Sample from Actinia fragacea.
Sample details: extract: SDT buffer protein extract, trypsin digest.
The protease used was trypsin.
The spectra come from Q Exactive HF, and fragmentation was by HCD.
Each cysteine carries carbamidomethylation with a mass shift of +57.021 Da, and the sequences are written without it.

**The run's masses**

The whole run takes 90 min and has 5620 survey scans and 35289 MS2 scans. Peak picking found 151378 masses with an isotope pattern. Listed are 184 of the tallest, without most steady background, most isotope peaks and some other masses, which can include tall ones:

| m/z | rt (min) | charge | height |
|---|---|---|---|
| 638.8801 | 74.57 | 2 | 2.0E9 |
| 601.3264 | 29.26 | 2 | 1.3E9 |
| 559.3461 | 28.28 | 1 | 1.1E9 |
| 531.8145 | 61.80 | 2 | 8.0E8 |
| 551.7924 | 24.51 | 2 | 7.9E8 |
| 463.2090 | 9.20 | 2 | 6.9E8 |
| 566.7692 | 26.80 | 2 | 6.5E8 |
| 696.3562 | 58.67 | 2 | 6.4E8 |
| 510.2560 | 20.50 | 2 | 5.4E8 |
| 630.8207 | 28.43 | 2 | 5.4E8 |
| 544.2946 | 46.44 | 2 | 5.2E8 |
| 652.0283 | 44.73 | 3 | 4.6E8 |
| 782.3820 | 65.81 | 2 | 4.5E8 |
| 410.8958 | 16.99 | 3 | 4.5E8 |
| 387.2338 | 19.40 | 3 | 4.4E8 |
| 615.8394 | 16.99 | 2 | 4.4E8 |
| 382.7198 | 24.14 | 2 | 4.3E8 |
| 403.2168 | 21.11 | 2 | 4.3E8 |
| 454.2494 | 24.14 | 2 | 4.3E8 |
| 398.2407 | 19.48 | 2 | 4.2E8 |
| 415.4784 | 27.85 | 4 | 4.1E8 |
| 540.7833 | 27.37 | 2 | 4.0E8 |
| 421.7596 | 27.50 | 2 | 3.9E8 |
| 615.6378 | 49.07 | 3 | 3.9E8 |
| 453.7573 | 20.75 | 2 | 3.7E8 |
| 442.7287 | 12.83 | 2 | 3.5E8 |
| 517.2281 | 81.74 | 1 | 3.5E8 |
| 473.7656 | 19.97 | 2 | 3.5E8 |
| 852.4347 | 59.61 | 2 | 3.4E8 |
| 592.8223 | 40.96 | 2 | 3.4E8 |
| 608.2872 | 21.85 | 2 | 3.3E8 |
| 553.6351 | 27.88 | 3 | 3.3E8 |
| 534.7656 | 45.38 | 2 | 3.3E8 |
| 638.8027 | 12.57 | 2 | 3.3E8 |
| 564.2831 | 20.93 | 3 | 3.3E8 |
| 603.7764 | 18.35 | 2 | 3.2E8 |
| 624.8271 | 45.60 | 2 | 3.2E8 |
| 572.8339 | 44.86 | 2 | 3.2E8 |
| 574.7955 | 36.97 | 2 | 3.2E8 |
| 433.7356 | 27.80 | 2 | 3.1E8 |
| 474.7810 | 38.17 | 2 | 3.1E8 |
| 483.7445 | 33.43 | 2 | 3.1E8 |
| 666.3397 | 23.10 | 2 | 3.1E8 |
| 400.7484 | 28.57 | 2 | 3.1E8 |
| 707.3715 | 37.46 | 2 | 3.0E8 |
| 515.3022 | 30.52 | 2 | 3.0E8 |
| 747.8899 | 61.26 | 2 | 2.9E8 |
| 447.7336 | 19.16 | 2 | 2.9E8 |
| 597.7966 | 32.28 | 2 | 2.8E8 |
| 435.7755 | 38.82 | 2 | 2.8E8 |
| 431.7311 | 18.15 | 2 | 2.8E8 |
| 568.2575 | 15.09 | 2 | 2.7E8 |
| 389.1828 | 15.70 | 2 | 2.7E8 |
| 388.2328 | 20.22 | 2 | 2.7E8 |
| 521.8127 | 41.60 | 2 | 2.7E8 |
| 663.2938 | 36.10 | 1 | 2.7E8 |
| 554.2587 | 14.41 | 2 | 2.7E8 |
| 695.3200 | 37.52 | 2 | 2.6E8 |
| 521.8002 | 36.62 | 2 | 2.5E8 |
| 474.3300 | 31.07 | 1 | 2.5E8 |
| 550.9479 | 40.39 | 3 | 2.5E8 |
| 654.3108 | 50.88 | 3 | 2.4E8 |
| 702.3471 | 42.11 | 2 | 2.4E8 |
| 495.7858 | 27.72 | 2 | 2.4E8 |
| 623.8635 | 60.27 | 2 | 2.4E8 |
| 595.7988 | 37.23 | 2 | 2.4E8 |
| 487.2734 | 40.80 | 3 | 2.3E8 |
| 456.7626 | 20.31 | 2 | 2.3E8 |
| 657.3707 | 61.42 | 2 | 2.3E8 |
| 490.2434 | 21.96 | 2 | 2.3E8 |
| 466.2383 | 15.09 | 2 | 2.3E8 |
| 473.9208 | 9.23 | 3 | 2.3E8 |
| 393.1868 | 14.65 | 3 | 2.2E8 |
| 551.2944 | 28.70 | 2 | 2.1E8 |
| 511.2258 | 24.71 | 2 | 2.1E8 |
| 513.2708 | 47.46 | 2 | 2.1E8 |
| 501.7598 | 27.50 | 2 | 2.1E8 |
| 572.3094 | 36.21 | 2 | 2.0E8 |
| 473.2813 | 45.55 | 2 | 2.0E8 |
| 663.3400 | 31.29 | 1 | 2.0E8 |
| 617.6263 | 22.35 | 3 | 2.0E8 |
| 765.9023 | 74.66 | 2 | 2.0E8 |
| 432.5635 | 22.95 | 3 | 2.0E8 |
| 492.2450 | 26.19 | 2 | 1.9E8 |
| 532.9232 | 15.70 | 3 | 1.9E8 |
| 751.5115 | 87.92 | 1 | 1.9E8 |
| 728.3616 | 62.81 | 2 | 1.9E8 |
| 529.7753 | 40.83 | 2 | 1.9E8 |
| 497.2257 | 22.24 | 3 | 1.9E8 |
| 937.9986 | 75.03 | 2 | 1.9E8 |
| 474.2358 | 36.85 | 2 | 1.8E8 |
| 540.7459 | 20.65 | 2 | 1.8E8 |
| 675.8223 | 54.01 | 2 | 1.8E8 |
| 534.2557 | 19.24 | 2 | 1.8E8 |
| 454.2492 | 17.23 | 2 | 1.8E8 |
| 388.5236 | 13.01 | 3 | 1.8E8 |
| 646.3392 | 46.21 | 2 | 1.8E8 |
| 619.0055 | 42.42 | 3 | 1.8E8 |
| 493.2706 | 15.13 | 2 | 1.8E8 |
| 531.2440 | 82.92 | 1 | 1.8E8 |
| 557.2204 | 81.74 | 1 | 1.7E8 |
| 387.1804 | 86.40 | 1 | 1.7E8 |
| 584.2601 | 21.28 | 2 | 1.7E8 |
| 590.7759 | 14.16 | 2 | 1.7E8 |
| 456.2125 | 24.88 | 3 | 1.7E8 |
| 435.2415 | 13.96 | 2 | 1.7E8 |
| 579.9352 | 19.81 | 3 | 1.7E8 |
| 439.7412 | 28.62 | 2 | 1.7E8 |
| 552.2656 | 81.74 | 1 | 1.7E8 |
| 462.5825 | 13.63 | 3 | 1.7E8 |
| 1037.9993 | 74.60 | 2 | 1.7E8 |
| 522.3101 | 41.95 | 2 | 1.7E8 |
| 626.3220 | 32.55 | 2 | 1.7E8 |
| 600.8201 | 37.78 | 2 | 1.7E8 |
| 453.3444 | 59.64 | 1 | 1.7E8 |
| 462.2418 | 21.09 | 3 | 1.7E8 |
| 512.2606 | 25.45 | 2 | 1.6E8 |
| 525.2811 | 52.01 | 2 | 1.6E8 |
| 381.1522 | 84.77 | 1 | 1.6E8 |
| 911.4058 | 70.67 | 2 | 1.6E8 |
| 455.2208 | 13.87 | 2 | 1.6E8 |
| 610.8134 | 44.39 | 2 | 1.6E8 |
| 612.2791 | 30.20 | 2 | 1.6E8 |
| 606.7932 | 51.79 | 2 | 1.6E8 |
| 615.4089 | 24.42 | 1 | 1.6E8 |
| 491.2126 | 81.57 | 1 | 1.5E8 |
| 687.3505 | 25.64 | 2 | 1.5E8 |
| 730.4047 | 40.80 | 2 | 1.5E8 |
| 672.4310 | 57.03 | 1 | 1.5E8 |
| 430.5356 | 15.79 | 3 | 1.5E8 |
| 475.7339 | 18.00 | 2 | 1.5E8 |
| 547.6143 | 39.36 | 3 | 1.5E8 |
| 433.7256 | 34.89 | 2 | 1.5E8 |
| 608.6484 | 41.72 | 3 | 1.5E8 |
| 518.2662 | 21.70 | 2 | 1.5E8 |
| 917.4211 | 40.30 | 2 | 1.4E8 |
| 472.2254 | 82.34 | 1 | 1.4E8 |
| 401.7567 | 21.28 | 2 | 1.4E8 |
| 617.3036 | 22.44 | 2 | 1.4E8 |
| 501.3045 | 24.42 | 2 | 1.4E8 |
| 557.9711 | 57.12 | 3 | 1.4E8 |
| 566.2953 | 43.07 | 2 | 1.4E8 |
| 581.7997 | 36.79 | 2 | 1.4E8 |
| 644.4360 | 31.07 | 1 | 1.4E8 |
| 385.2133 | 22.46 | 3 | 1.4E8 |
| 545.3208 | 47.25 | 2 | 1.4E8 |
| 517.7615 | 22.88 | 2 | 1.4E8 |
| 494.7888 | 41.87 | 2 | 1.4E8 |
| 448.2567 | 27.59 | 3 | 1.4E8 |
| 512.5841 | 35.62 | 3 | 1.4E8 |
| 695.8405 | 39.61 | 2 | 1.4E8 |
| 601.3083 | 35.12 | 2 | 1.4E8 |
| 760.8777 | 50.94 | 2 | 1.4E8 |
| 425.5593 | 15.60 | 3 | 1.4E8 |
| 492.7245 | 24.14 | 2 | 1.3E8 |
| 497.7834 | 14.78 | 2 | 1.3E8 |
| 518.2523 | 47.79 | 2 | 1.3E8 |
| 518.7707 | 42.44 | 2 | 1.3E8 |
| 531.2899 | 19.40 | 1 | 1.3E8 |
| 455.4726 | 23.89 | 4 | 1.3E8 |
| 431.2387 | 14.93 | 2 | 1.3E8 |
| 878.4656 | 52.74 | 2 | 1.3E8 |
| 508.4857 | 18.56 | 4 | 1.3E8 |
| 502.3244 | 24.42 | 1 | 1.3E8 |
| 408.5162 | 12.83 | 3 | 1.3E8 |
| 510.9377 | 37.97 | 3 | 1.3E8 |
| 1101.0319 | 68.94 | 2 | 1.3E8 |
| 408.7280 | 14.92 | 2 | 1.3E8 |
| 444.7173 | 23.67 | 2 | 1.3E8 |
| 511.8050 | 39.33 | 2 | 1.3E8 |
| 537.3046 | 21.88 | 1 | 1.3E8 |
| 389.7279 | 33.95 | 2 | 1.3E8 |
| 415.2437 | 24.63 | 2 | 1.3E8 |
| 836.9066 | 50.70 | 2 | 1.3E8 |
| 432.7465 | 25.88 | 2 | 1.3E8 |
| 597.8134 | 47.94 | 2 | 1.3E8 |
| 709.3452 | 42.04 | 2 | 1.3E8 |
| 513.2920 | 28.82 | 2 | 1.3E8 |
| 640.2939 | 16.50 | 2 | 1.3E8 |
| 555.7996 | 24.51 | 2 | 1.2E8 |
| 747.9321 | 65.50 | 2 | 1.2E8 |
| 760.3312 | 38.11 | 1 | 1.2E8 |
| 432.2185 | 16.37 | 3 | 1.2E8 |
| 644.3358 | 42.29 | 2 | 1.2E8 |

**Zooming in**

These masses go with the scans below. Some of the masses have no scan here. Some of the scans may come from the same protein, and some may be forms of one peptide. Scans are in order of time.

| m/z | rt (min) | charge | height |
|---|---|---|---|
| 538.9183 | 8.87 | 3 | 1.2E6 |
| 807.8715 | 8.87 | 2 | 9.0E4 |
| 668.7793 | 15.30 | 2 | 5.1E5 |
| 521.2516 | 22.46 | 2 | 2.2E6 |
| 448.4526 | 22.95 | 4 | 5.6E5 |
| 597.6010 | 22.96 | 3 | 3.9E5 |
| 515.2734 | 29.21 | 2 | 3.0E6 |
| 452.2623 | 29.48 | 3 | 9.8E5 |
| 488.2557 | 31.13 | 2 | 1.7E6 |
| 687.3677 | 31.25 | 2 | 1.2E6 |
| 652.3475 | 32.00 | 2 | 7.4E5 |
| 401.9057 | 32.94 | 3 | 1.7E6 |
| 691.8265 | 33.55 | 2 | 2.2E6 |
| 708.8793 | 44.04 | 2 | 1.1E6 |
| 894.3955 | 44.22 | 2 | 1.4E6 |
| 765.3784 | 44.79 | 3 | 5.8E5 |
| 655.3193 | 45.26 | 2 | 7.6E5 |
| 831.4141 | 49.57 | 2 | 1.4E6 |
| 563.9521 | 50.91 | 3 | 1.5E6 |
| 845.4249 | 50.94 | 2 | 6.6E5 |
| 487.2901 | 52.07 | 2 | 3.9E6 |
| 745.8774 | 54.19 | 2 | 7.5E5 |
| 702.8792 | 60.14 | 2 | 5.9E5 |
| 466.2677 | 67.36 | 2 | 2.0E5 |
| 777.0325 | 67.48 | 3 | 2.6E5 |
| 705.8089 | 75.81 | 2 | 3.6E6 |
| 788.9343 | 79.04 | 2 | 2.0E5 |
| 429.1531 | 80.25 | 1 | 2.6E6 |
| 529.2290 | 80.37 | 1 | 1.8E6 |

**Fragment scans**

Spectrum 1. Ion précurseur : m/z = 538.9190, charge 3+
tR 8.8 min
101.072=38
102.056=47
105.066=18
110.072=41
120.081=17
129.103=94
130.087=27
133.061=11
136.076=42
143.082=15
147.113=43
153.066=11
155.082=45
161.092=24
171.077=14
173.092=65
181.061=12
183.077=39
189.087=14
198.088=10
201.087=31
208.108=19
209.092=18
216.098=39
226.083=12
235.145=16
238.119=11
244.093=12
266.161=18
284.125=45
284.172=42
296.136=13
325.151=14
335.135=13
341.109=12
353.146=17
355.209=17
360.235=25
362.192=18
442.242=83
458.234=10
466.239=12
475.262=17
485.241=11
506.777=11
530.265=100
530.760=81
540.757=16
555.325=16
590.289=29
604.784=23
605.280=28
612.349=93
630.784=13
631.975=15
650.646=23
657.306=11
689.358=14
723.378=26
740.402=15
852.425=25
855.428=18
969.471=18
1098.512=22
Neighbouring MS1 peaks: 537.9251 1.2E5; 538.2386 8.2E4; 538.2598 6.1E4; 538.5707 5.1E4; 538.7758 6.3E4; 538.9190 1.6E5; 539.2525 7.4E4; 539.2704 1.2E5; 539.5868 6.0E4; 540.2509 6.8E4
Best match: EATSQENDQGISAHK
P(correct): 0.99
Fragment annotation: 101.07 = immonium Q; 102.06 = a1; 110.07 = immonium H; 129.10 = y1-H2O; 130.09 = y1-NH3; 147.11 = y1; 161.09 = internal-TS-CO; 171.08 = internal-TS-H2O; 173.09 = a2; 183.08 = b2-H2O; 189.09 = internal-TS; 198.09 = internal-SQ-H2O; 201.09 = b2; 216.10 = internal-SQ; 226.08 = internal-EN-H2O; 244.09 = internal-EN; 266.16 = y2-H2O; 284.13 = b3-H2O; 284.17 = y2; 296.14 = internal-SAH; 355.21 = y3; 362.19 = y7-NH3++; 442.24 = y4; 485.24 = y9++; 540.76 = y10-H2O++; 555.33 = y5; 604.78 = y11-H2O++; 605.28 = y11-NH3++; 612.35 = y6; 657.31 = y12++; 723.38 = y7-NH3; 740.40 = y7; 855.43 = y8; 969.47 = y9; 1098.51 = y10

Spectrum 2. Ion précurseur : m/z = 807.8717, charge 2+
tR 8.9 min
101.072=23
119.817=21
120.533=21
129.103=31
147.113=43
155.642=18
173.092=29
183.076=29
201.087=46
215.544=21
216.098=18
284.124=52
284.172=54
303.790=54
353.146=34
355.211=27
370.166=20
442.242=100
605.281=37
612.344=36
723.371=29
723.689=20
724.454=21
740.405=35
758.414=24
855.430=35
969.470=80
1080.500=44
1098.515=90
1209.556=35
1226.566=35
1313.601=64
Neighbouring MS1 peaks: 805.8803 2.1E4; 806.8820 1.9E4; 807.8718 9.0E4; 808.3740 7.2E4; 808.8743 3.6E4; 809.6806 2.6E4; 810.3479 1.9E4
The same neutral mass as scan 1, at another charge and at about the same time. The peaks in common include that scan's y2, y3, y4, y6, y7, y8, y9 and y10.
Best match: EATSQENDQGISAHK
P(correct): 0.99
Fragment annotation: 101.07 = immonium Q; 129.10 = y1-H2O; 147.11 = y1; 173.09 = a2; 183.08 = b2-H2O; 201.09 = b2; 216.10 = internal-SQ; 284.12 = b3-H2O; 284.17 = y2; 355.21 = y3; 442.24 = y4; 605.28 = y11-NH3++; 612.34 = y6; 723.37 = y7-NH3; 740.41 = y7; 855.43 = y8; 969.47 = y9; 1080.50 = y10-H2O; 1098.52 = y10; 1209.56 = y11-NH3; 1226.57 = y11; 1313.60 = y12

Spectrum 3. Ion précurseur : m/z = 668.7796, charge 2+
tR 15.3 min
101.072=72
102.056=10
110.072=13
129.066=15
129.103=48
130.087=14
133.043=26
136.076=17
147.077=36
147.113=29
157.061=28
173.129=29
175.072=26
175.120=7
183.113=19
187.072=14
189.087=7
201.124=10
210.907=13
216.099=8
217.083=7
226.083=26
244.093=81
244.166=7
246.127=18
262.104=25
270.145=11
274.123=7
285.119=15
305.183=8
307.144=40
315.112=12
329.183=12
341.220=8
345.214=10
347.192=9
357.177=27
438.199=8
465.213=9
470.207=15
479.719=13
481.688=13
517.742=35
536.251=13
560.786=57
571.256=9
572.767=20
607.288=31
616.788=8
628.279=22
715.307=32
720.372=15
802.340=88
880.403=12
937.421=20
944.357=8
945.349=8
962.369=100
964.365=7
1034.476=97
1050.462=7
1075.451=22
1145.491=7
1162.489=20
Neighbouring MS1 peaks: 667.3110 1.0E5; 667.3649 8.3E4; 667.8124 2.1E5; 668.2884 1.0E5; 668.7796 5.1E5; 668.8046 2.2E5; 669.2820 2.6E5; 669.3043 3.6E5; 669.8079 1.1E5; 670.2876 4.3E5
Best match: SSSLCSSGTYCK
P(correct): 0.99
Fragment annotation: 129.10 = y1-H2O; 130.09 = y1-NH3; 133.04 = immonium C(cam); 136.08 = immonium Y; 147.08 = a2; 147.11 = y1; 157.06 = b2-H2O; 173.13 = internal-SL-CO; 175.07 = b2; 183.11 = internal-SL-H2O; 201.12 = internal-SL; 244.09 = b3-H2O; 246.13 = internal-LC-CO; 262.10 = b3; 274.12 = internal-LC; 307.14 = y2; 357.18 = b4-H2O; 470.21 = y3; 481.69 = y8++; 571.26 = y4; 628.28 = y5; 715.31 = y6; 802.34 = y7; 944.36 = y8-H2O; 945.35 = y8-NH3; 962.37 = y8; 1075.45 = y9; 1162.49 = y10
Likely interfering peptide: SSQPGCIAACGTK, charge 2, m/z 668.80; its peaks: 305.18 = y3; 465.21 = y4; 536.25 = y5; 607.29 = y6; 720.37 = y7; 880.40 = y8; 937.42 = y9; 1034.48 = y10

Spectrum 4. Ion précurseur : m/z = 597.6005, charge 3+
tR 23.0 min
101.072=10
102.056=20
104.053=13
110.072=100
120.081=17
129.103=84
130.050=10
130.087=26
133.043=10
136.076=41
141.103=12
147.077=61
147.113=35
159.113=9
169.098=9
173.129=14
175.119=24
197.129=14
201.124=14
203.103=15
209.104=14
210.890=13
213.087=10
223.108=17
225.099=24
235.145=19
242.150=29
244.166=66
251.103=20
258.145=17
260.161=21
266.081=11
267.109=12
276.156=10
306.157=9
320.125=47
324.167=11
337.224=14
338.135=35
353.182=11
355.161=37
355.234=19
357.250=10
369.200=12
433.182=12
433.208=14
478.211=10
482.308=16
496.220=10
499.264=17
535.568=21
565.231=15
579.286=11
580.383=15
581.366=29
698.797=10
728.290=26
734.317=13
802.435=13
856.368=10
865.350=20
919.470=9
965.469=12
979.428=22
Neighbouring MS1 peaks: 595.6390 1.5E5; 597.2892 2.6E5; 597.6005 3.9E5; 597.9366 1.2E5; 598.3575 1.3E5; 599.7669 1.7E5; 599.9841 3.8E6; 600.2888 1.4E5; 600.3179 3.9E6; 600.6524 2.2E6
Best match: VSHAASELMHYCEEK
P(correct): 0.99
Fragment annotation: 102.06 = immonium E; 104.05 = immonium M; 110.07 = immonium H; 129.10 = y1-H2O; 130.09 = y1-NH3; 133.04 = immonium C(cam); 136.08 = immonium Y; 147.11 = y1; 159.11 = a2; 169.10 = b2-H2O; 203.10 = y3++; 258.15 = y2-H2O; 276.16 = y2; 306.16 = b3-H2O; 324.17 = b3; 433.18 = y6++; 535.57 = y13+++; 565.23 = y4; 698.80 = y11++; 728.29 = y5; 734.32 = y12++; 865.35 = y6

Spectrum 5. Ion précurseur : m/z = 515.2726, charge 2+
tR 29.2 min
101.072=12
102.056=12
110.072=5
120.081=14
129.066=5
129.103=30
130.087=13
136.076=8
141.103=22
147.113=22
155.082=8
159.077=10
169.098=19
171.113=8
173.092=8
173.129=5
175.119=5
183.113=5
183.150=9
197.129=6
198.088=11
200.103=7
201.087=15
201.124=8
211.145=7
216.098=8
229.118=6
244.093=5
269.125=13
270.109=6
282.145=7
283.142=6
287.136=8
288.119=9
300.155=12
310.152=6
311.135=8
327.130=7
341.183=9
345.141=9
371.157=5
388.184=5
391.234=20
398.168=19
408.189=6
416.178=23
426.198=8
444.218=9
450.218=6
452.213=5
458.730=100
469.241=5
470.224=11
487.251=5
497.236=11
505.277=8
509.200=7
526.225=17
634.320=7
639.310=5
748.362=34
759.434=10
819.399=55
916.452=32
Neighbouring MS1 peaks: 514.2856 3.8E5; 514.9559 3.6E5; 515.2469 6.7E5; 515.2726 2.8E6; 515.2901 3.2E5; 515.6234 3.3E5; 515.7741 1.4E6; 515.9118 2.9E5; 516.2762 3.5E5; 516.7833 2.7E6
Best match: IPANENPFK
P(correct): 0.99
Fragment annotation: 102.06 = immonium E; 120.08 = immonium F; 129.10 = y1-H2O; 130.09 = y1-NH3; 141.10 = internal-PA-CO; 147.11 = y1; 169.10 = internal-PA; 183.15 = a2; 211.15 = b2; 216.10 = internal-NE-CO; 244.09 = internal-NE; 283.14 = internal-PAN; 391.23 = y3; 450.22 = y8-NH3++; 458.73 = y8++; 505.28 = y4; 526.23 = internal-PANEN; 634.32 = y5; 639.31 = b6; 748.36 = y6; 819.40 = y7; 916.45 = y8

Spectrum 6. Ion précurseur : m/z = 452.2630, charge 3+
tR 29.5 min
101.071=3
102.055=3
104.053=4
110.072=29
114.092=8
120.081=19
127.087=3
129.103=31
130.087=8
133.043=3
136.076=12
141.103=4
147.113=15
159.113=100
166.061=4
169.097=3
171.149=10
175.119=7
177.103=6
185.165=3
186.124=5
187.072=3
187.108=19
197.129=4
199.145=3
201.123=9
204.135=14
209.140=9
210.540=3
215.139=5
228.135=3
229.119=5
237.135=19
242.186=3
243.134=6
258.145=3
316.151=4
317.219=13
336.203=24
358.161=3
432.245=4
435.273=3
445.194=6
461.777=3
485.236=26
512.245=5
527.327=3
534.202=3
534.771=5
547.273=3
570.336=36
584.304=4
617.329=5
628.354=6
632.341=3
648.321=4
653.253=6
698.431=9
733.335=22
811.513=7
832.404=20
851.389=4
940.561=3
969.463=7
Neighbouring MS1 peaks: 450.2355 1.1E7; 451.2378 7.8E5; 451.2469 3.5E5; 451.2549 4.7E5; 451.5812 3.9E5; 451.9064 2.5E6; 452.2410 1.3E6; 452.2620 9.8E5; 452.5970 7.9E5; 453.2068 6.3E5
Best match: VSDIELKPGQIR
P(correct): 0.99
Fragment annotation: 101.07 = immonium Q; 102.06 = immonium E; 159.11 = a2; 169.10 = b2-H2O; 175.12 = y1; 187.11 = b2; 316.15 = internal-SDI; 358.16 = internal-DIE; 445.19 = internal-SDIE; 461.78 = y8-H2O++; 527.33 = y9++; 570.34 = y5; 628.35 = y11++; 698.43 = y6; 811.51 = y7; 940.56 = y8
Likely interfering peptide: SVVVHVGEDDLGK, charge 3, m/z 451.91; its peaks: 147.11 = y1; 204.14 = y2; 317.22 = y3; 432.25 = y4; 547.27 = y5; 733.34 = y7; 832.40 = y8; 969.46 = y9

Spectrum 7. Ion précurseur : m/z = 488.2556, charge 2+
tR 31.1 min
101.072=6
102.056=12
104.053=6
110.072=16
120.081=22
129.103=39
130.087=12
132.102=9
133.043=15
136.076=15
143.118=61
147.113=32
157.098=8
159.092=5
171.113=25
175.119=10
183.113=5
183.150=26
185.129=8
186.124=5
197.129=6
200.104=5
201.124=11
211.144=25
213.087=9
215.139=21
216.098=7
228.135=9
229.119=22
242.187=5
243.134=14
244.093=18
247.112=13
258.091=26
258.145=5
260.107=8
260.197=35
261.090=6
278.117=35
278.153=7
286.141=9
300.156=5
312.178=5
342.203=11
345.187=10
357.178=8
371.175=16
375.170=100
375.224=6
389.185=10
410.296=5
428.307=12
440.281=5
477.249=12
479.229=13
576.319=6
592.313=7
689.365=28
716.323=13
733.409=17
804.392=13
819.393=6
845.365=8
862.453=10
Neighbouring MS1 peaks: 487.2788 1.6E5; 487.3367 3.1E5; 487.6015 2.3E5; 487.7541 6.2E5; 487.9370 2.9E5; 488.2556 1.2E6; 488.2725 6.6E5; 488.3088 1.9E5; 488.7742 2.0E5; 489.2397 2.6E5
Best match: AVDPLSNMK picked at isotope +1
P(correct): 0.99
Fragment annotation: 104.05 = immonium M; 129.10 = y1-H2O; 130.09 = y1-NH3; 143.12 = a2; 147.11 = y1; 171.11 = b2; 258.15 = a3; 278.15 = y2; 286.14 = b3; 345.19 = y6++; 375.17 = y3-NH3; 479.23 = y4; 592.31 = y5; 689.37 = y6; 804.39 = y7

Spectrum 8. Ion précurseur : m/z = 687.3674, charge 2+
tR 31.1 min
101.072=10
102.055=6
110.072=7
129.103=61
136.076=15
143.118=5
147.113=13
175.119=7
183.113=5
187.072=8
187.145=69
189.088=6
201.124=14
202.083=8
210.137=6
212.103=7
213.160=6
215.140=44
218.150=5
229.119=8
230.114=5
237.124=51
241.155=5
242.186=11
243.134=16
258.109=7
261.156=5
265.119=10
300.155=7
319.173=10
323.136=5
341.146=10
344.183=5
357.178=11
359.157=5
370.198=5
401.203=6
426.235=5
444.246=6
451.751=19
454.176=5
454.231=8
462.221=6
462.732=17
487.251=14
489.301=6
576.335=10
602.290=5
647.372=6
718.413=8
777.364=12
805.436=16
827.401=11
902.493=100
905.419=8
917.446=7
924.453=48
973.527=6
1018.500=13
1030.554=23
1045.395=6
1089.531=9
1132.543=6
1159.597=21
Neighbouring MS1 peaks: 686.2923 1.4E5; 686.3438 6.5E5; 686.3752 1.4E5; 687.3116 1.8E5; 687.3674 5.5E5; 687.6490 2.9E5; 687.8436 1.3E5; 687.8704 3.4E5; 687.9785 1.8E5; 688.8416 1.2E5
Best match: TLEGAPSAASGLTAK
P(correct): 0.99
Fragment annotation: 102.06 = immonium E; 129.10 = y1-H2O; 147.11 = y1; 187.07 = internal-EG; 187.15 = a2; 201.12 = y2-NH3; 212.10 = internal-SAA-H2O; 215.14 = b2; 218.15 = y2; 230.11 = internal-SAA; 243.13 = internal-LE; 258.11 = internal-EGA; 300.16 = internal-LEG; 344.18 = b3; 401.20 = b4; 451.75 = y10++; 454.23 = b5-H2O; 489.30 = y5; 576.34 = y6; 647.37 = y7; 718.41 = y8; 805.44 = y9; 902.49 = y10; 924.45 = b11-H2O; 973.53 = y11; 1030.55 = y12; 1159.60 = y13

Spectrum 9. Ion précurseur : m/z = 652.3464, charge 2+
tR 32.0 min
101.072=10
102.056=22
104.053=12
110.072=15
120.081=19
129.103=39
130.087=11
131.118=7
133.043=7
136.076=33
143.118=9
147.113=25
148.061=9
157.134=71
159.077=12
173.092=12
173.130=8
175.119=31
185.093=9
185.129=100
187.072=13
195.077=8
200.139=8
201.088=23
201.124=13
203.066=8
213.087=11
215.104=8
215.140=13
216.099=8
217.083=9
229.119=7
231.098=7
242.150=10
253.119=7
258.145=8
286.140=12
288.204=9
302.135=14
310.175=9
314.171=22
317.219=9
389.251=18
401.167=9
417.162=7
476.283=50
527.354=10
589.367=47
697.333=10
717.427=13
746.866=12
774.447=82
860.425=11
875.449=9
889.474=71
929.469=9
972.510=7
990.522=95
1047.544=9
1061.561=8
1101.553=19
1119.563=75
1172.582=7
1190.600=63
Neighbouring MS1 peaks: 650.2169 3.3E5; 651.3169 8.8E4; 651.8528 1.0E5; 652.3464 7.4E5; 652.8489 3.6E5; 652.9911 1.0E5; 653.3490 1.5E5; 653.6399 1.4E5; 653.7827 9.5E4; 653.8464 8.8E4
Best match: IAETDGQLSTLR
P(correct): 0.99
Fragment annotation: 101.07 = immonium Q; 102.06 = immonium E; 157.13 = a2; 173.09 = internal-AE-CO; 173.13 = internal-LS-CO; 175.12 = y1; 185.13 = b2; 201.09 = internal-AE; 201.12 = internal-LS; 213.09 = internal-ET-H2O; 215.14 = internal-TL; 217.08 = internal-TD; 231.10 = internal-ET; 242.15 = internal-QL; 288.20 = y2; 302.14 = internal-AET; 314.17 = b3; 389.25 = y3; 417.16 = internal-AETD; 476.28 = y4; 589.37 = y5; 717.43 = y6; 774.45 = y7; 889.47 = y8; 972.51 = y9-H2O; 990.52 = y9; 1101.55 = y10-H2O; 1119.56 = y10; 1172.58 = y11-H2O; 1190.60 = y11

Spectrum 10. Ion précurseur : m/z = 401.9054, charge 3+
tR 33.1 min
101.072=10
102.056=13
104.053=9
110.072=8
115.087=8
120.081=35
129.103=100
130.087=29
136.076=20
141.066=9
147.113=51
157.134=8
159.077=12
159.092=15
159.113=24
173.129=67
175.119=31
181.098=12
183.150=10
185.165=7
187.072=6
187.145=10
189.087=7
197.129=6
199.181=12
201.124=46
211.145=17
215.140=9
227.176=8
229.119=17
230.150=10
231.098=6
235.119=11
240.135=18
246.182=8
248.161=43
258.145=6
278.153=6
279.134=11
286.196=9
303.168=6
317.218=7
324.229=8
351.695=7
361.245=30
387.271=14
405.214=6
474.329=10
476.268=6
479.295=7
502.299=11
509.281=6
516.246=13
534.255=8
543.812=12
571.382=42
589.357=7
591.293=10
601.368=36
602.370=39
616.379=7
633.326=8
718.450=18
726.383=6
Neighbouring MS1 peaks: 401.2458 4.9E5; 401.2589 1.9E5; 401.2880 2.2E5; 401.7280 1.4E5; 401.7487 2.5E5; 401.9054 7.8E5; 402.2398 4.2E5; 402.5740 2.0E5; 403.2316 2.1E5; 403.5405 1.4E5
Best match: VEEKFPIITK
P(correct): 0.99
Fragment annotation: 102.06 = immonium E; 120.08 = immonium F; 129.10 = y1-H2O; 130.09 = y1-NH3; 147.11 = y1; 201.12 = a2; 229.12 = b2; 230.15 = y2-H2O; 235.12 = b4-NH3++; 248.16 = y2; 286.20 = y5++; 324.23 = internal-PII; 361.25 = y3; 405.21 = internal-EKF; 474.33 = y4; 479.30 = y8-H2O++; 534.26 = internal-EEKF; 543.81 = y9-H2O++; 571.38 = y5; 633.33 = b5; 718.45 = y6

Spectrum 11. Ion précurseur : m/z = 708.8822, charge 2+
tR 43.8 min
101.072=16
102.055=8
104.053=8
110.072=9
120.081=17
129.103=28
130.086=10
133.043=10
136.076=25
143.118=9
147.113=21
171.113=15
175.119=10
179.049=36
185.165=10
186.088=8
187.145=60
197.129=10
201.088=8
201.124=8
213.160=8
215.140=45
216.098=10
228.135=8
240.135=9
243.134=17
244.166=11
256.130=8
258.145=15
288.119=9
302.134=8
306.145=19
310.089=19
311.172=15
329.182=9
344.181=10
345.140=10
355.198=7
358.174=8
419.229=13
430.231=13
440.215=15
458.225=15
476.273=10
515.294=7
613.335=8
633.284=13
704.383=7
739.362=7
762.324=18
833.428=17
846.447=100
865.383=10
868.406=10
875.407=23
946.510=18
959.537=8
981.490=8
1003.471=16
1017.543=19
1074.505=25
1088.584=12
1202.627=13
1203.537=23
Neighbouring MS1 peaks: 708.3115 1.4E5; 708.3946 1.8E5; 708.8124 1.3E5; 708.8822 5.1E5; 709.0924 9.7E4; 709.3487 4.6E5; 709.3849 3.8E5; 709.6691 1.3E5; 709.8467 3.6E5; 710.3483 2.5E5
Best match: LGSAEIPGFAQAQK
P(correct): 0.90
Fragment annotation: 101.07 = immonium Q; 102.06 = immonium E; 120.08 = immonium F; 129.10 = y1-H2O; 130.09 = y1-NH3; 143.12 = a2; 147.11 = y1; 171.11 = b2; 216.10 = internal-GSA; 240.14 = b3-H2O; 258.15 = b3; 288.12 = internal-SAE; 311.17 = b4-H2O; 329.18 = b4; 345.14 = internal-GSAE; 430.23 = a5; 440.22 = b5-H2O; 458.23 = b5; 846.45 = y8; 959.54 = y9; 1088.58 = y10
Likely interfering peptide: TLEAQLEEAEER, charge 2, m/z 709.35; its peaks: 175.12 = y1; 215.14 = b2; 344.18 = b3; 633.28 = y5; 762.32 = y6; 875.41 = y7; 1003.47 = y8; 1074.51 = y9

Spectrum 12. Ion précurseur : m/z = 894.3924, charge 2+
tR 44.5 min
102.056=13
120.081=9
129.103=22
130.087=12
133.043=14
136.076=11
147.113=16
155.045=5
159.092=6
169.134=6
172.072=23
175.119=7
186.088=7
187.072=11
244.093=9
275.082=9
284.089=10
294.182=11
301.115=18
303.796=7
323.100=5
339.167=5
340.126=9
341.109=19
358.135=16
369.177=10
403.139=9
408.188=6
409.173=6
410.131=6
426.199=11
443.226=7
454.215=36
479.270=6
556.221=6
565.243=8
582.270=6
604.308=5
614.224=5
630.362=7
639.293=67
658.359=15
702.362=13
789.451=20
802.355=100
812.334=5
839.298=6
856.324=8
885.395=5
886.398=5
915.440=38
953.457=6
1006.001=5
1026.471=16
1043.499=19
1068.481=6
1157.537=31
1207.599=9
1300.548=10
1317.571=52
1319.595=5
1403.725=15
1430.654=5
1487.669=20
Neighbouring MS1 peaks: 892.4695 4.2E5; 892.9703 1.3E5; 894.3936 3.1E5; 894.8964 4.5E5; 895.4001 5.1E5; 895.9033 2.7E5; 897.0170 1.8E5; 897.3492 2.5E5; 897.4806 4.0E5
Best match: NGEGLCNQIYGQCFK
P(correct): 0.90
Fragment annotation: 102.06 = immonium E; 120.08 = immonium F; 129.10 = y1-H2O; 130.09 = y1-NH3; 133.04 = immonium C(cam); 136.08 = immonium Y; 147.11 = y1; 155.05 = b2-NH3; 172.07 = b2; 186.09 = internal-GQ; 187.07 = internal-GE; 244.09 = internal-GEG; 275.08 = internal-CN; 284.09 = b3-NH3; 294.18 = y2; 301.12 = b3; 340.13 = b4-H2O; 341.11 = b4-NH3; 358.14 = b4; 403.14 = internal-CNQ; 454.22 = y3; 565.24 = y4-NH3; 582.27 = y4; 614.22 = b6-NH3; 639.29 = y5; 802.36 = y6; 856.32 = b8-NH3; 885.40 = prec-H2O++; 915.44 = y7; 1026.47 = y8-NH3; 1043.50 = y8; 1157.54 = y9; 1300.55 = y10-NH3; 1317.57 = y10; 1430.65 = y11; 1487.67 = y12

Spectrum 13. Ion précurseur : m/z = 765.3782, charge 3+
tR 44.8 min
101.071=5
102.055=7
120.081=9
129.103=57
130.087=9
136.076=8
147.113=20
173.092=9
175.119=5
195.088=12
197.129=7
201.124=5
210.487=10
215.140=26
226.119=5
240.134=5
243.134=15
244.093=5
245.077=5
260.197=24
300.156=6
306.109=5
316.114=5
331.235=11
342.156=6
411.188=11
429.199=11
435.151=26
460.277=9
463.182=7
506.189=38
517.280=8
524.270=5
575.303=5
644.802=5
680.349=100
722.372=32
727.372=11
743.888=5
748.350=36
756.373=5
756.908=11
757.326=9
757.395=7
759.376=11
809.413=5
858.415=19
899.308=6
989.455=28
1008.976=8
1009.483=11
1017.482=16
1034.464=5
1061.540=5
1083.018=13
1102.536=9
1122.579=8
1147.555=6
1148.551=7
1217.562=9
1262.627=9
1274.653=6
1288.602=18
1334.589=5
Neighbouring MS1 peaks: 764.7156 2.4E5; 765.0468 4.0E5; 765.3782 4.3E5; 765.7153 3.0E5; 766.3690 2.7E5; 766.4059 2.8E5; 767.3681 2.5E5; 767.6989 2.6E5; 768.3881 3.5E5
Best match: KFEEELEELKNQQEEEIK picked at isotope +2
P(correct): 0.65
Alternatives: KFEEELEELKN(deam)QQEEEIK picked at isotope +1 (0.15); another sequence or form (0.20)
Fragment annotation, assuming the first: 101.07 = immonium Q; 102.06 = immonium E; 120.08 = immonium F; 129.10 = y1-H2O; 130.09 = y1-NH3; 147.11 = y1; 260.20 = y2; 759.38 = b12++; 1008.98 = y16++; 1009.48 = y16++ 13C; 1017.48 = y8; 1034.46 = b8; 1147.56 = b9; 1148.55 = b9 13C

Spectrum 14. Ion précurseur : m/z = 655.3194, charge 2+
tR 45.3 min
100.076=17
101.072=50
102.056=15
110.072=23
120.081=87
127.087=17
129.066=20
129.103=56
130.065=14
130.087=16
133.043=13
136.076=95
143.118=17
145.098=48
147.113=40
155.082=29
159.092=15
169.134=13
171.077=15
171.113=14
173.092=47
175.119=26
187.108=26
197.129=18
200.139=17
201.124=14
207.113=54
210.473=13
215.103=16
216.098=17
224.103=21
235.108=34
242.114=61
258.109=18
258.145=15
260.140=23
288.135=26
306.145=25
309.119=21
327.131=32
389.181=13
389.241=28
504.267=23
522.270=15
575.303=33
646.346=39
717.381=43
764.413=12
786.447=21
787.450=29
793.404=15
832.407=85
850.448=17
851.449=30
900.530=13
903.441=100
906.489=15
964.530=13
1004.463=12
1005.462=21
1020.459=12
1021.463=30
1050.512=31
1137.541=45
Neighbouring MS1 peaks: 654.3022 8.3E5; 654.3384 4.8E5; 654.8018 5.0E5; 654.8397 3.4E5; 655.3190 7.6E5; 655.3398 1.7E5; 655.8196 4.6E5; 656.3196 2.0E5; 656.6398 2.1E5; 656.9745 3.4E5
Best match: ATSFADAAADLEK
P(correct): 0.99
Fragment annotation: 102.06 = immonium E; 120.08 = immonium F; 129.10 = y1-H2O; 130.09 = y1-NH3; 145.10 = a2; 147.11 = y1; 155.08 = b2-H2O; 173.09 = b2; 207.11 = internal-SF-CO; 235.11 = internal-SF; 242.11 = b3-H2O; 258.11 = internal-ADA; 258.15 = y2-H2O; 288.14 = internal-SFA-H2O; 306.15 = internal-SFA; 389.18 = b4-H2O; 389.24 = y3; 504.27 = y4; 575.30 = y5; 646.35 = y6; 717.38 = y7; 832.41 = y8; 903.44 = y9; 1050.51 = y10; 1137.54 = y11

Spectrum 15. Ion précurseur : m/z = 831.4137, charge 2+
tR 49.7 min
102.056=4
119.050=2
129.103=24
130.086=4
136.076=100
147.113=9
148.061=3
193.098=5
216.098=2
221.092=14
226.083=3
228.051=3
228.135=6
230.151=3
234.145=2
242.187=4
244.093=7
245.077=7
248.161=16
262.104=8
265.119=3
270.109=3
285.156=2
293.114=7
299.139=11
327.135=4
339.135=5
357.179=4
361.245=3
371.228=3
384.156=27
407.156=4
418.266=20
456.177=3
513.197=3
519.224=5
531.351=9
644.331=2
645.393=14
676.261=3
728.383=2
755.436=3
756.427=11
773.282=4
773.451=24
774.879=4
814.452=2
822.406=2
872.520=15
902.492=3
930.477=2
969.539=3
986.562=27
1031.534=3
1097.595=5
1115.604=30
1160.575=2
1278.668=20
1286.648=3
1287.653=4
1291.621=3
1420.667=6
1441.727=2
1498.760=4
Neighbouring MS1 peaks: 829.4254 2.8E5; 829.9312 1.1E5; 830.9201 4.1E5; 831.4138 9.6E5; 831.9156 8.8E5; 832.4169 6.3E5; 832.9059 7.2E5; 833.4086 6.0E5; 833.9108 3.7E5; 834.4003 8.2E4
Best match: YGYYENVQNLGITK
P(correct): 0.99
Fragment annotation: 102.06 = immonium E; 129.10 = y1-H2O; 130.09 = y1-NH3; 136.08 = immonium Y; 147.11 = y1; 193.10 = a2; 216.10 = internal-EN-CO; 221.09 = b2; 226.08 = internal-EN-H2O; 228.14 = internal-VQ; 230.15 = y2-H2O; 244.09 = internal-EN; 248.16 = y2; 265.12 = internal-YE-CO; 285.16 = internal-NLG; 293.11 = internal-YE; 299.14 = internal-YY-CO; 327.14 = internal-YY; 361.25 = y3; 384.16 = b3; 407.16 = internal-YEN; 418.27 = y4; 456.18 = internal-YYE; 513.20 = internal-GYYE; 531.35 = y5; 645.39 = y6; 676.26 = b5; 755.44 = y7-H2O; 756.43 = y7-NH3; 773.28 = b6-NH3; 773.45 = y7; 822.41 = prec-H2O++; 872.52 = y8; 969.54 = y9-NH3; 986.56 = y9; 1097.60 = y10-H2O; 1115.60 = y10; 1278.67 = y11; 1441.73 = y12; 1498.76 = y13

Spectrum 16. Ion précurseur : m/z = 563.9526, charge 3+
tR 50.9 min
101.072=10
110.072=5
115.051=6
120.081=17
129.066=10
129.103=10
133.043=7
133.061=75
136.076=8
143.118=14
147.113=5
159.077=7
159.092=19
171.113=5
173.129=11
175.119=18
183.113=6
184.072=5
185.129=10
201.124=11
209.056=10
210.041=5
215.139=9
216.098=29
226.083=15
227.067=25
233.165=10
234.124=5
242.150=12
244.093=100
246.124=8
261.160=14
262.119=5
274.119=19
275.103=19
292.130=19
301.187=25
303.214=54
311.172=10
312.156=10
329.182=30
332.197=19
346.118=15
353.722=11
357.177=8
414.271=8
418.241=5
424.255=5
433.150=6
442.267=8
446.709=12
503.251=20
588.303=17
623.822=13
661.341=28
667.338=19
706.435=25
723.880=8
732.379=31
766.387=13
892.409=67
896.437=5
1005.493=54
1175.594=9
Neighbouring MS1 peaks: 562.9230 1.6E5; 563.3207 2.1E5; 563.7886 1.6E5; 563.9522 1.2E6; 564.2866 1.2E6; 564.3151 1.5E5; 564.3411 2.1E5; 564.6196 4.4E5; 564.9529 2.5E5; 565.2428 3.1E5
Best match: DQLSAGIICAGWDKR
P(correct): 0.99
Fragment annotation: 101.07 = immonium Q; 129.07 = internal-AG; 133.04 = immonium C(cam); 143.12 = internal-GI-CO; 159.08 = internal-SA; 159.09 = immonium W; 171.11 = internal-GI; 173.13 = internal-LS-CO; 175.12 = y1; 183.11 = internal-LS-H2O; 201.12 = internal-LS; 216.10 = a2; 226.08 = b2-H2O; 227.07 = b2-NH3; 242.15 = internal-QL; 244.09 = b2; 274.12 = internal-IC; 303.21 = y2; 329.18 = a3; 357.18 = b3; 418.24 = y3; 446.71 = y7++; 503.25 = y8++; 588.30 = y10++; 623.82 = y11++; 661.34 = y5; 667.34 = y12++; 723.88 = y13++; 732.38 = y6; 892.41 = y7; 1005.49 = y8; 1175.59 = y10

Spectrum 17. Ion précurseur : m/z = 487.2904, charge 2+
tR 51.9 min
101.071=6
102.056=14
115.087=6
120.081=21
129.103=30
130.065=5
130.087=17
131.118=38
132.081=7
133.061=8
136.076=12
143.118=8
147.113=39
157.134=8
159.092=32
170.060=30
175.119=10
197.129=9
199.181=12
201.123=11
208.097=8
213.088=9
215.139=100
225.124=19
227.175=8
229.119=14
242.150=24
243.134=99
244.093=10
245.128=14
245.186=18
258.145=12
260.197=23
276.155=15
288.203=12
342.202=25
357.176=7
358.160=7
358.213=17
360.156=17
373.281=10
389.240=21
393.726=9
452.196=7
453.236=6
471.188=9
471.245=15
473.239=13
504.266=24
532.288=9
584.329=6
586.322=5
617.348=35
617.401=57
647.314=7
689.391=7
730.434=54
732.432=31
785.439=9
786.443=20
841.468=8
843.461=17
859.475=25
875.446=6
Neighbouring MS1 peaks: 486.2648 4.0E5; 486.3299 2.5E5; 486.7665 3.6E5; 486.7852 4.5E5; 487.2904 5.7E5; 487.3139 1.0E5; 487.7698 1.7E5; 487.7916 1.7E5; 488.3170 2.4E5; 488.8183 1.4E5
Best match: LQDPFLLK
P(correct): 0.98
Fragment annotation: 101.07 = immonium Q; 120.08 = immonium F; 129.10 = y1-H2O; 130.09 = y1-NH3; 147.11 = y1; 225.12 = b2-NH3; 242.15 = b2; 260.20 = y2; 357.18 = b3; 358.21 = internal-PFL; 360.16 = internal-DPF; 373.28 = y3; 473.24 = internal-DPFL; 617.40 = y5; 732.43 = y6; 843.46 = y7-NH3

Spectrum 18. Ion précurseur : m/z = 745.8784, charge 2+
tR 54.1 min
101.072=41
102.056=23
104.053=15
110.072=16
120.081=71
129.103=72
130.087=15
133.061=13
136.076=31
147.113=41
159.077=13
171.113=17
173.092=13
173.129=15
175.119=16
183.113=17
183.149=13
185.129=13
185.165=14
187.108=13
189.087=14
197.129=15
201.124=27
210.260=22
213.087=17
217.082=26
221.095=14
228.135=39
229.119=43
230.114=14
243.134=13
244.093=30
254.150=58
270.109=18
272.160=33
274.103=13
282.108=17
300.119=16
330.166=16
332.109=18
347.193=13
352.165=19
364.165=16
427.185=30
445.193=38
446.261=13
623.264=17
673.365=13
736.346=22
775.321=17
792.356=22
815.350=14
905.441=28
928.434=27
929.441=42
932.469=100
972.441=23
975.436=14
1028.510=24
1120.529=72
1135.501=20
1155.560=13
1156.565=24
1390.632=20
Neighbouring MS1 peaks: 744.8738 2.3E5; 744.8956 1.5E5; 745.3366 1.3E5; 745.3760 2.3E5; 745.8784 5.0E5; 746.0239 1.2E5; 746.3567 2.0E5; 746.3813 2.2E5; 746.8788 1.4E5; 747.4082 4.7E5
Best match: ASLVSQLCADVAEK
P(correct): 0.99
Fragment annotation: 101.07 = immonium Q; 102.06 = immonium E; 129.10 = y1-H2O; 130.09 = y1-NH3; 147.11 = y1; 159.08 = b2; 254.15 = b3-H2O; 272.16 = b3; 330.17 = y3-NH3; 347.19 = y3; 446.26 = y4; 792.36 = y7; 905.44 = y8; 1120.53 = y10

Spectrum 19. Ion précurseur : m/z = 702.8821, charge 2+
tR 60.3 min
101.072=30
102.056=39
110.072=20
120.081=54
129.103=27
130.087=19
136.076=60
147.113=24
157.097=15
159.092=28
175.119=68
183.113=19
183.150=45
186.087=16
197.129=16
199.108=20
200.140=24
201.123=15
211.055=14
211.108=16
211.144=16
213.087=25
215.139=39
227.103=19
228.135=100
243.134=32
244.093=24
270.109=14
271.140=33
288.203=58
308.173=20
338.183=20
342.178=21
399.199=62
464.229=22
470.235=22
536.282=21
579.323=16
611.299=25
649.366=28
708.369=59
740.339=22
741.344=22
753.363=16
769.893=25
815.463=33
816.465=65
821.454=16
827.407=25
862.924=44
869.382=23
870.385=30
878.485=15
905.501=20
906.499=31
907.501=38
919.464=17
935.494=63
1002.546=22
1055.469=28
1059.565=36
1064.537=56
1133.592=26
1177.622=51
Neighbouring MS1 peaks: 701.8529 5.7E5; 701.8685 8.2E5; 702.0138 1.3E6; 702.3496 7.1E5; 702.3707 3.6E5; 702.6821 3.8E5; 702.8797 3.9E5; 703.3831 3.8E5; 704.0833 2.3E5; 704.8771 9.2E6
Best match: LNLENELIQYR
P(correct): 0.95
Fragment annotation: 101.07 = immonium Q; 102.06 = immonium E; 136.08 = immonium Y; 175.12 = y1; 200.14 = a2; 211.11 = b2-NH3; 228.14 = b2; 338.18 = y2; 579.32 = y4; 821.45 = y6; 935.49 = y7; 1064.54 = y8; 1177.62 = y9

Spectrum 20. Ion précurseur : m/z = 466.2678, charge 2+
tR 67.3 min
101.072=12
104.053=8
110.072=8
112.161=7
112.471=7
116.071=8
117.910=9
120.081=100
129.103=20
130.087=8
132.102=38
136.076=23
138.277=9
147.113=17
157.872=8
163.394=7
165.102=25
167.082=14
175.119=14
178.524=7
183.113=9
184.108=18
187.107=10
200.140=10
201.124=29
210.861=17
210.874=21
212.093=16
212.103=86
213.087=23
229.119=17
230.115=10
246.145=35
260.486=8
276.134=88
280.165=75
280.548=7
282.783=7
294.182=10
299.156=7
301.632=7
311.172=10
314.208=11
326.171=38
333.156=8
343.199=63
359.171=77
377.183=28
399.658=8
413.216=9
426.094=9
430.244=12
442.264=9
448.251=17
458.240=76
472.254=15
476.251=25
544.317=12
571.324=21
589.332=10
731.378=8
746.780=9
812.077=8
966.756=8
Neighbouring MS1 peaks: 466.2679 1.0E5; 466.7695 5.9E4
Best match: FQTVIPNI
P(correct): 0.99
Fragment annotation: 101.07 = immonium Q; 120.08 = immonium F; 132.10 = y1; 183.11 = internal-TV-H2O; 184.11 = internal-PN-CO; 201.12 = internal-TV; 212.10 = internal-PN; 229.12 = y2-NH3; 230.12 = internal-QT; 246.15 = y2; 276.13 = b2; 314.21 = internal-TVI; 326.17 = y3-NH3; 343.20 = y3; 359.17 = b3-H2O; 377.18 = b3; 442.26 = internal-QTVI; 458.24 = b4-H2O; 476.25 = b4; 571.32 = b5-H2O; 589.33 = b5

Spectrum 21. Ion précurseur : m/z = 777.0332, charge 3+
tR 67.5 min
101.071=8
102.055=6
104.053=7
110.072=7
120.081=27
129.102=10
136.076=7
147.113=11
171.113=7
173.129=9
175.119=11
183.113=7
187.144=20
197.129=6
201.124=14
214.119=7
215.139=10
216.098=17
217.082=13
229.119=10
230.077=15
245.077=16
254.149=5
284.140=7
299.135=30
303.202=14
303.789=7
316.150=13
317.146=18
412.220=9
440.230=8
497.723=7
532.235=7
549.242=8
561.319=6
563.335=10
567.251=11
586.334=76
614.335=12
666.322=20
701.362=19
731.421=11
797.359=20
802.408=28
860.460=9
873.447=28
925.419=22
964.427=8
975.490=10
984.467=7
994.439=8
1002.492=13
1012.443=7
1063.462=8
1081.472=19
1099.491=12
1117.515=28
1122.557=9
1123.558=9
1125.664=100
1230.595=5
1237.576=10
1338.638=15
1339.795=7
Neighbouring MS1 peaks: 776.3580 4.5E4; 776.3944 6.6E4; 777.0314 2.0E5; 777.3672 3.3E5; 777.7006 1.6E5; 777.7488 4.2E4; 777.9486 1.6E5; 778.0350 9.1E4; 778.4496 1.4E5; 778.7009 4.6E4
Best match: DNISHVMQSSLDEATDPWGVK
P(correct): 0.99
Fragment annotation: 101.07 = immonium Q; 102.06 = immonium E; 104.05 = immonium M; 110.07 = immonium H; 129.10 = y1-H2O; 147.11 = y1; 173.13 = internal-IS-CO; 183.11 = internal-IS-H2O; 201.12 = internal-IS; 216.10 = internal-QS; 217.08 = internal-TD; 229.12 = internal-LD; 230.08 = b2; 245.08 = internal-DE; 284.14 = internal-PW; 303.20 = y3; 316.15 = internal-SLD; 440.23 = internal-PWGV; 497.72 = b9-H2O++; 549.24 = b5-H2O; 567.25 = b5; 586.33 = y5; 666.32 = b6; 701.36 = y6; 797.36 = b7; 802.41 = y7; 873.45 = y8; 925.42 = b8; 984.47 = y9-H2O; 994.44 = b9-H2O; 1002.49 = y9; 1012.44 = b9; 1081.47 = b10-H2O; 1099.49 = b10; 1117.52 = y10; 1230.60 = y11
Likely interfering peptide: ITTDFDEGLCLLR, charge 2, m/z 776.89; its peaks: 175.12 = y1; 215.14 = b2; 561.32 = y4; 731.42 = y6; 860.46 = y7; 975.49 = y8; 1122.56 = y9; 1338.64 = y11

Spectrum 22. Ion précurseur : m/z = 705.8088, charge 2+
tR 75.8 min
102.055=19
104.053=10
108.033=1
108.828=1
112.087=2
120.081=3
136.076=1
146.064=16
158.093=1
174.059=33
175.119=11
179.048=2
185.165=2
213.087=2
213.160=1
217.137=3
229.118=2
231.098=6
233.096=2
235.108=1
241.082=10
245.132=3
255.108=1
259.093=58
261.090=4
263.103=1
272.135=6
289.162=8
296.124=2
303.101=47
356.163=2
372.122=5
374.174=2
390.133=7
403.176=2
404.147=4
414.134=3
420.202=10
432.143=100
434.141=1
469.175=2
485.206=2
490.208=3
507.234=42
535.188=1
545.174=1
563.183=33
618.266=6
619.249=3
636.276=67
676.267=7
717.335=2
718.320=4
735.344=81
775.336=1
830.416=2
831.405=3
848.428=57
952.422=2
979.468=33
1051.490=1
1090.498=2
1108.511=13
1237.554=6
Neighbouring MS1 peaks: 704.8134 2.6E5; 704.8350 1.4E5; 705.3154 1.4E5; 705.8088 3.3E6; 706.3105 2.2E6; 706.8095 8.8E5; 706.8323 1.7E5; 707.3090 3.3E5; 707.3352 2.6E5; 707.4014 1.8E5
Best match: (ac)-MEEMLVESMNR
P(correct): 0.99
Fragment annotation: 102.06 = immonium E; 104.05 = immonium M; 112.09 = immonium R-NH3; 146.06 = a1; 158.09 = y1-NH3; 174.06 = b1; 175.12 = y1; 185.17 = internal-LV-CO; 213.16 = internal-LV; 217.14 = internal-ML-CO; 229.12 = internal-VE; 231.10 = internal-EE-CO; 233.10 = internal-EM-CO; 241.08 = internal-EE-H2O; 245.13 = internal-ML; 259.09 = internal-EE; 261.09 = internal-EM; 272.14 = y2-NH3; 289.16 = y2; 303.10 = b2; 356.16 = internal-EML-H2O; 372.12 = internal-EEM-H2O; 374.17 = internal-EML; 390.13 = internal-EEM; 403.18 = y3-NH3; 404.15 = a3; 414.13 = b3-H2O; 420.20 = y3; 432.14 = b3; 490.21 = y4-NH3; 507.23 = y4; 535.19 = a4; 545.17 = b4-H2O; 563.18 = b4; 618.27 = y5-H2O; 619.25 = y5-NH3; 636.28 = y5; 676.27 = b5; 717.34 = y6-H2O; 718.32 = y6-NH3; 735.34 = y6; 775.34 = b6; 830.42 = y7-H2O; 831.41 = y7-NH3; 848.43 = y7; 979.47 = y8; 1090.50 = y9-H2O; 1108.51 = y9; 1237.55 = y10

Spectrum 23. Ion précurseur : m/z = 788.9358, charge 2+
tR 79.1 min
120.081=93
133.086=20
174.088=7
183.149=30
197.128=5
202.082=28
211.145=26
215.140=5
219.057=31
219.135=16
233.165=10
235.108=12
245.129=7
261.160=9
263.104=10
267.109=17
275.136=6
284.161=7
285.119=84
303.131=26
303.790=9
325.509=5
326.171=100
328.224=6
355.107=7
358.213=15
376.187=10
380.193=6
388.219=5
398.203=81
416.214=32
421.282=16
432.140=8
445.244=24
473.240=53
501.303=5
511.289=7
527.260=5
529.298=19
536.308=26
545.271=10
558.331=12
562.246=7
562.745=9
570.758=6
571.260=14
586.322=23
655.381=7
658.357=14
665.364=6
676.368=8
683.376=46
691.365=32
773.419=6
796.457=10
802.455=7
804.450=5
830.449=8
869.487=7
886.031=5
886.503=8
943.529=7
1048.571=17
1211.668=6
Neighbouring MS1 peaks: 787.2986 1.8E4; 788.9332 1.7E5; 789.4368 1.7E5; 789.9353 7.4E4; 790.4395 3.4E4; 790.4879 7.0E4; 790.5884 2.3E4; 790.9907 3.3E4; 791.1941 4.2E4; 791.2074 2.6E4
Best match: NSTIIFPLPIDFIS
P(correct): 0.99
Fragment annotation: 120.08 = immonium F; 174.09 = a2; 183.15 = internal-PL-CO; 197.13 = internal-TI-H2O; 202.08 = b2; 211.15 = internal-PL; 215.14 = internal-TI; 219.14 = y2; 233.17 = internal-IF-CO; 235.11 = internal-DF-CO; 245.13 = internal-FP; 261.16 = internal-IF; 263.10 = internal-DF; 275.14 = a3; 285.12 = b3-H2O; 303.13 = b3; 326.17 = internal-PID; 328.22 = internal-TII; 358.21 = internal-IFP; 376.19 = internal-IDF; 388.22 = a4; 398.20 = b4-H2O; 416.21 = b4; 421.28 = internal-PLPI; 473.24 = internal-PIDF; 501.30 = a5; 511.29 = b5-H2O; 529.30 = b5; 536.31 = internal-PLPID; 586.32 = internal-PIDFI; 658.36 = b6-H2O; 676.37 = b6; 683.38 = internal-PLPIDF; 691.37 = y6; 773.42 = b7; 804.45 = y7; 886.50 = b8; 1048.57 = y9; 1211.67 = b11

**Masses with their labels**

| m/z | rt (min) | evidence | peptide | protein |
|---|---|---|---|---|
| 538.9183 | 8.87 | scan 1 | EATSQENDQGISAHK | peptidylprolyl isomerase (A0A6P8J4C0) |
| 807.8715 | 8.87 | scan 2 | EATSQENDQGISAHK | peptidylprolyl isomerase (A0A6P8J4C0) |
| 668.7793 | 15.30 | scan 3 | SSSLCSSGTYCK | Cysteine-rich with EGF-like domain protein 2 isoform X1 (A0A6P8IU30) |
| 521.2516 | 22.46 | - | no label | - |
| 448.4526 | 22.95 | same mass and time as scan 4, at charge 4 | VSHAASELMHYCEEK | Guanine nucleotide-binding protein subunit gamma (A0A6P8JEE8) |
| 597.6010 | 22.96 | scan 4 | VSHAASELMHYCEEK | Guanine nucleotide-binding protein subunit gamma (A0A6P8JEE8) |
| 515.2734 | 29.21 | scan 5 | IPANENPFK | Guanine nucleotide-binding protein subunit gamma (A0A6P8JEE8) |
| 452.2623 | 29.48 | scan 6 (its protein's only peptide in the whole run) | VSDIELKPGQIR | 2-oxoglutarate-dependent dioxygenase gloC-like (A0A6P8JBI7) (rests on one peptide) |
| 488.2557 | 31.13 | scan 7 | AVDPLSNMK picked at isotope +1 | Uncharacterized protein LOC116290565 (A0A6P8HLJ6) |
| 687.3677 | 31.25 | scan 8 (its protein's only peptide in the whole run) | TLEGAPSAASGLTAK | Contactin-3-like (A0A6P8I626) (rests on one peptide) |
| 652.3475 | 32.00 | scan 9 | IAETDGQLSTLR | peptidylprolyl isomerase (A0A6P8J4C0) |
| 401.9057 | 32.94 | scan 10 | VEEKFPIITK | Uncharacterized protein LOC116290565 (A0A6P8HLJ6) |
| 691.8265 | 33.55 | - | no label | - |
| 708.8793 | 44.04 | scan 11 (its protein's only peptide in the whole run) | LGSAEIPGFAQAQK | Uncharacterized protein LOC116297535 (A0A6P8I958) (rests on one peptide) |
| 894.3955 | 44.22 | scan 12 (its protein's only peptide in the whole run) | NGEGLCNQIYGQCFK | Riboflavin-binding protein-like (A0A6P8J4S3) (rests on one peptide) |
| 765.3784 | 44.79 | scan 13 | KFEEELEELKNQQEEEIK picked at isotope +2 (uncertain) | peptidylprolyl isomerase (A0A6P8J4C0), if the peptide is right |
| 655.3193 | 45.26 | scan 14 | ATSFADAAADLEK | Peroxin-19 (A0A6P8HUJ7) |
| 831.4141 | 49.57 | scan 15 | YGYYENVQNLGITK | Uncharacterized protein LOC116290565 (A0A6P8HLJ6) |
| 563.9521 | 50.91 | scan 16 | DQLSAGIICAGWDKR | Proteasome subunit beta (A0A6P8I584) |
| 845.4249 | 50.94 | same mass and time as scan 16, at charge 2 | DQLSAGIICAGWDKR | Proteasome subunit beta (A0A6P8I584) |
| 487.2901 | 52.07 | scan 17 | LQDPFLLK | Guanine nucleotide-binding protein subunit gamma (A0A6P8JEE8) |
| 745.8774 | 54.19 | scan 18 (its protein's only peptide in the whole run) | ASLVSQLCADVAEK | BRO1 domain-containing protein BROX-like (A0A6P8IAX6) (rests on one peptide) |
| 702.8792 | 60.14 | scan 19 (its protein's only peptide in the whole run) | LNLENELIQYR | Kinesin-like protein KIN-7O (A0A6P8J6I5) (rests on one peptide) |
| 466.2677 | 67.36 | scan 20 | FQTVIPNI | Dihydrolipoyl dehydrogenase (A0A6P8H1U8) |
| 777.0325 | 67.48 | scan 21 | DNISHVMQSSLDEATDPWGVK | Mechanosensory protein 2-like (A0A6P8IU55) |
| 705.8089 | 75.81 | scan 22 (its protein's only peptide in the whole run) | (ac)-MEEMLVESMNR | Dolichyl-diphosphooligosaccharide-protein glycosyltransferase subunit TMEM258 (A0A6P8J078) (rests on one peptide) |
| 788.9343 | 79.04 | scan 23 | NSTIIFPLPIDFIS | Mechanosensory protein 2-like (A0A6P8IU55) |
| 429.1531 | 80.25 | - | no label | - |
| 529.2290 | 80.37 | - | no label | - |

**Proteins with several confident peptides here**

- Scans 1, 2 and 9: 2 peptides of peptidylprolyl isomerase (LOC116308236, A0A6P8J4C0, Actinia tenebrosa). These scans cover residues 670-681 and 1231-1245 of its 1296 residues. Scan 13 may belong here too.
- Scans 4, 5 and 17: 3 peptides of Guanine nucleotide-binding protein subunit gamma (LOC116308490, A0A6P8JEE8, Actinia tenebrosa). These scans cover residues 32-46 and 48-64 of its 73 residues.
- Scans 7, 10 and 15: 3 peptides of Uncharacterized protein LOC116290565 (LOC116290565, A0A6P8HLJ6, Actinia tenebrosa). These scans cover residues 113-122, 140-153 and 300-308 of its 371 residues.
- Scans 21 and 23: 2 peptides of Mechanosensory protein 2-like (LOC116304173, A0A6P8IU55, Actinia tenebrosa). These scans cover residues 163-183 and 259-272 of its 279 residues.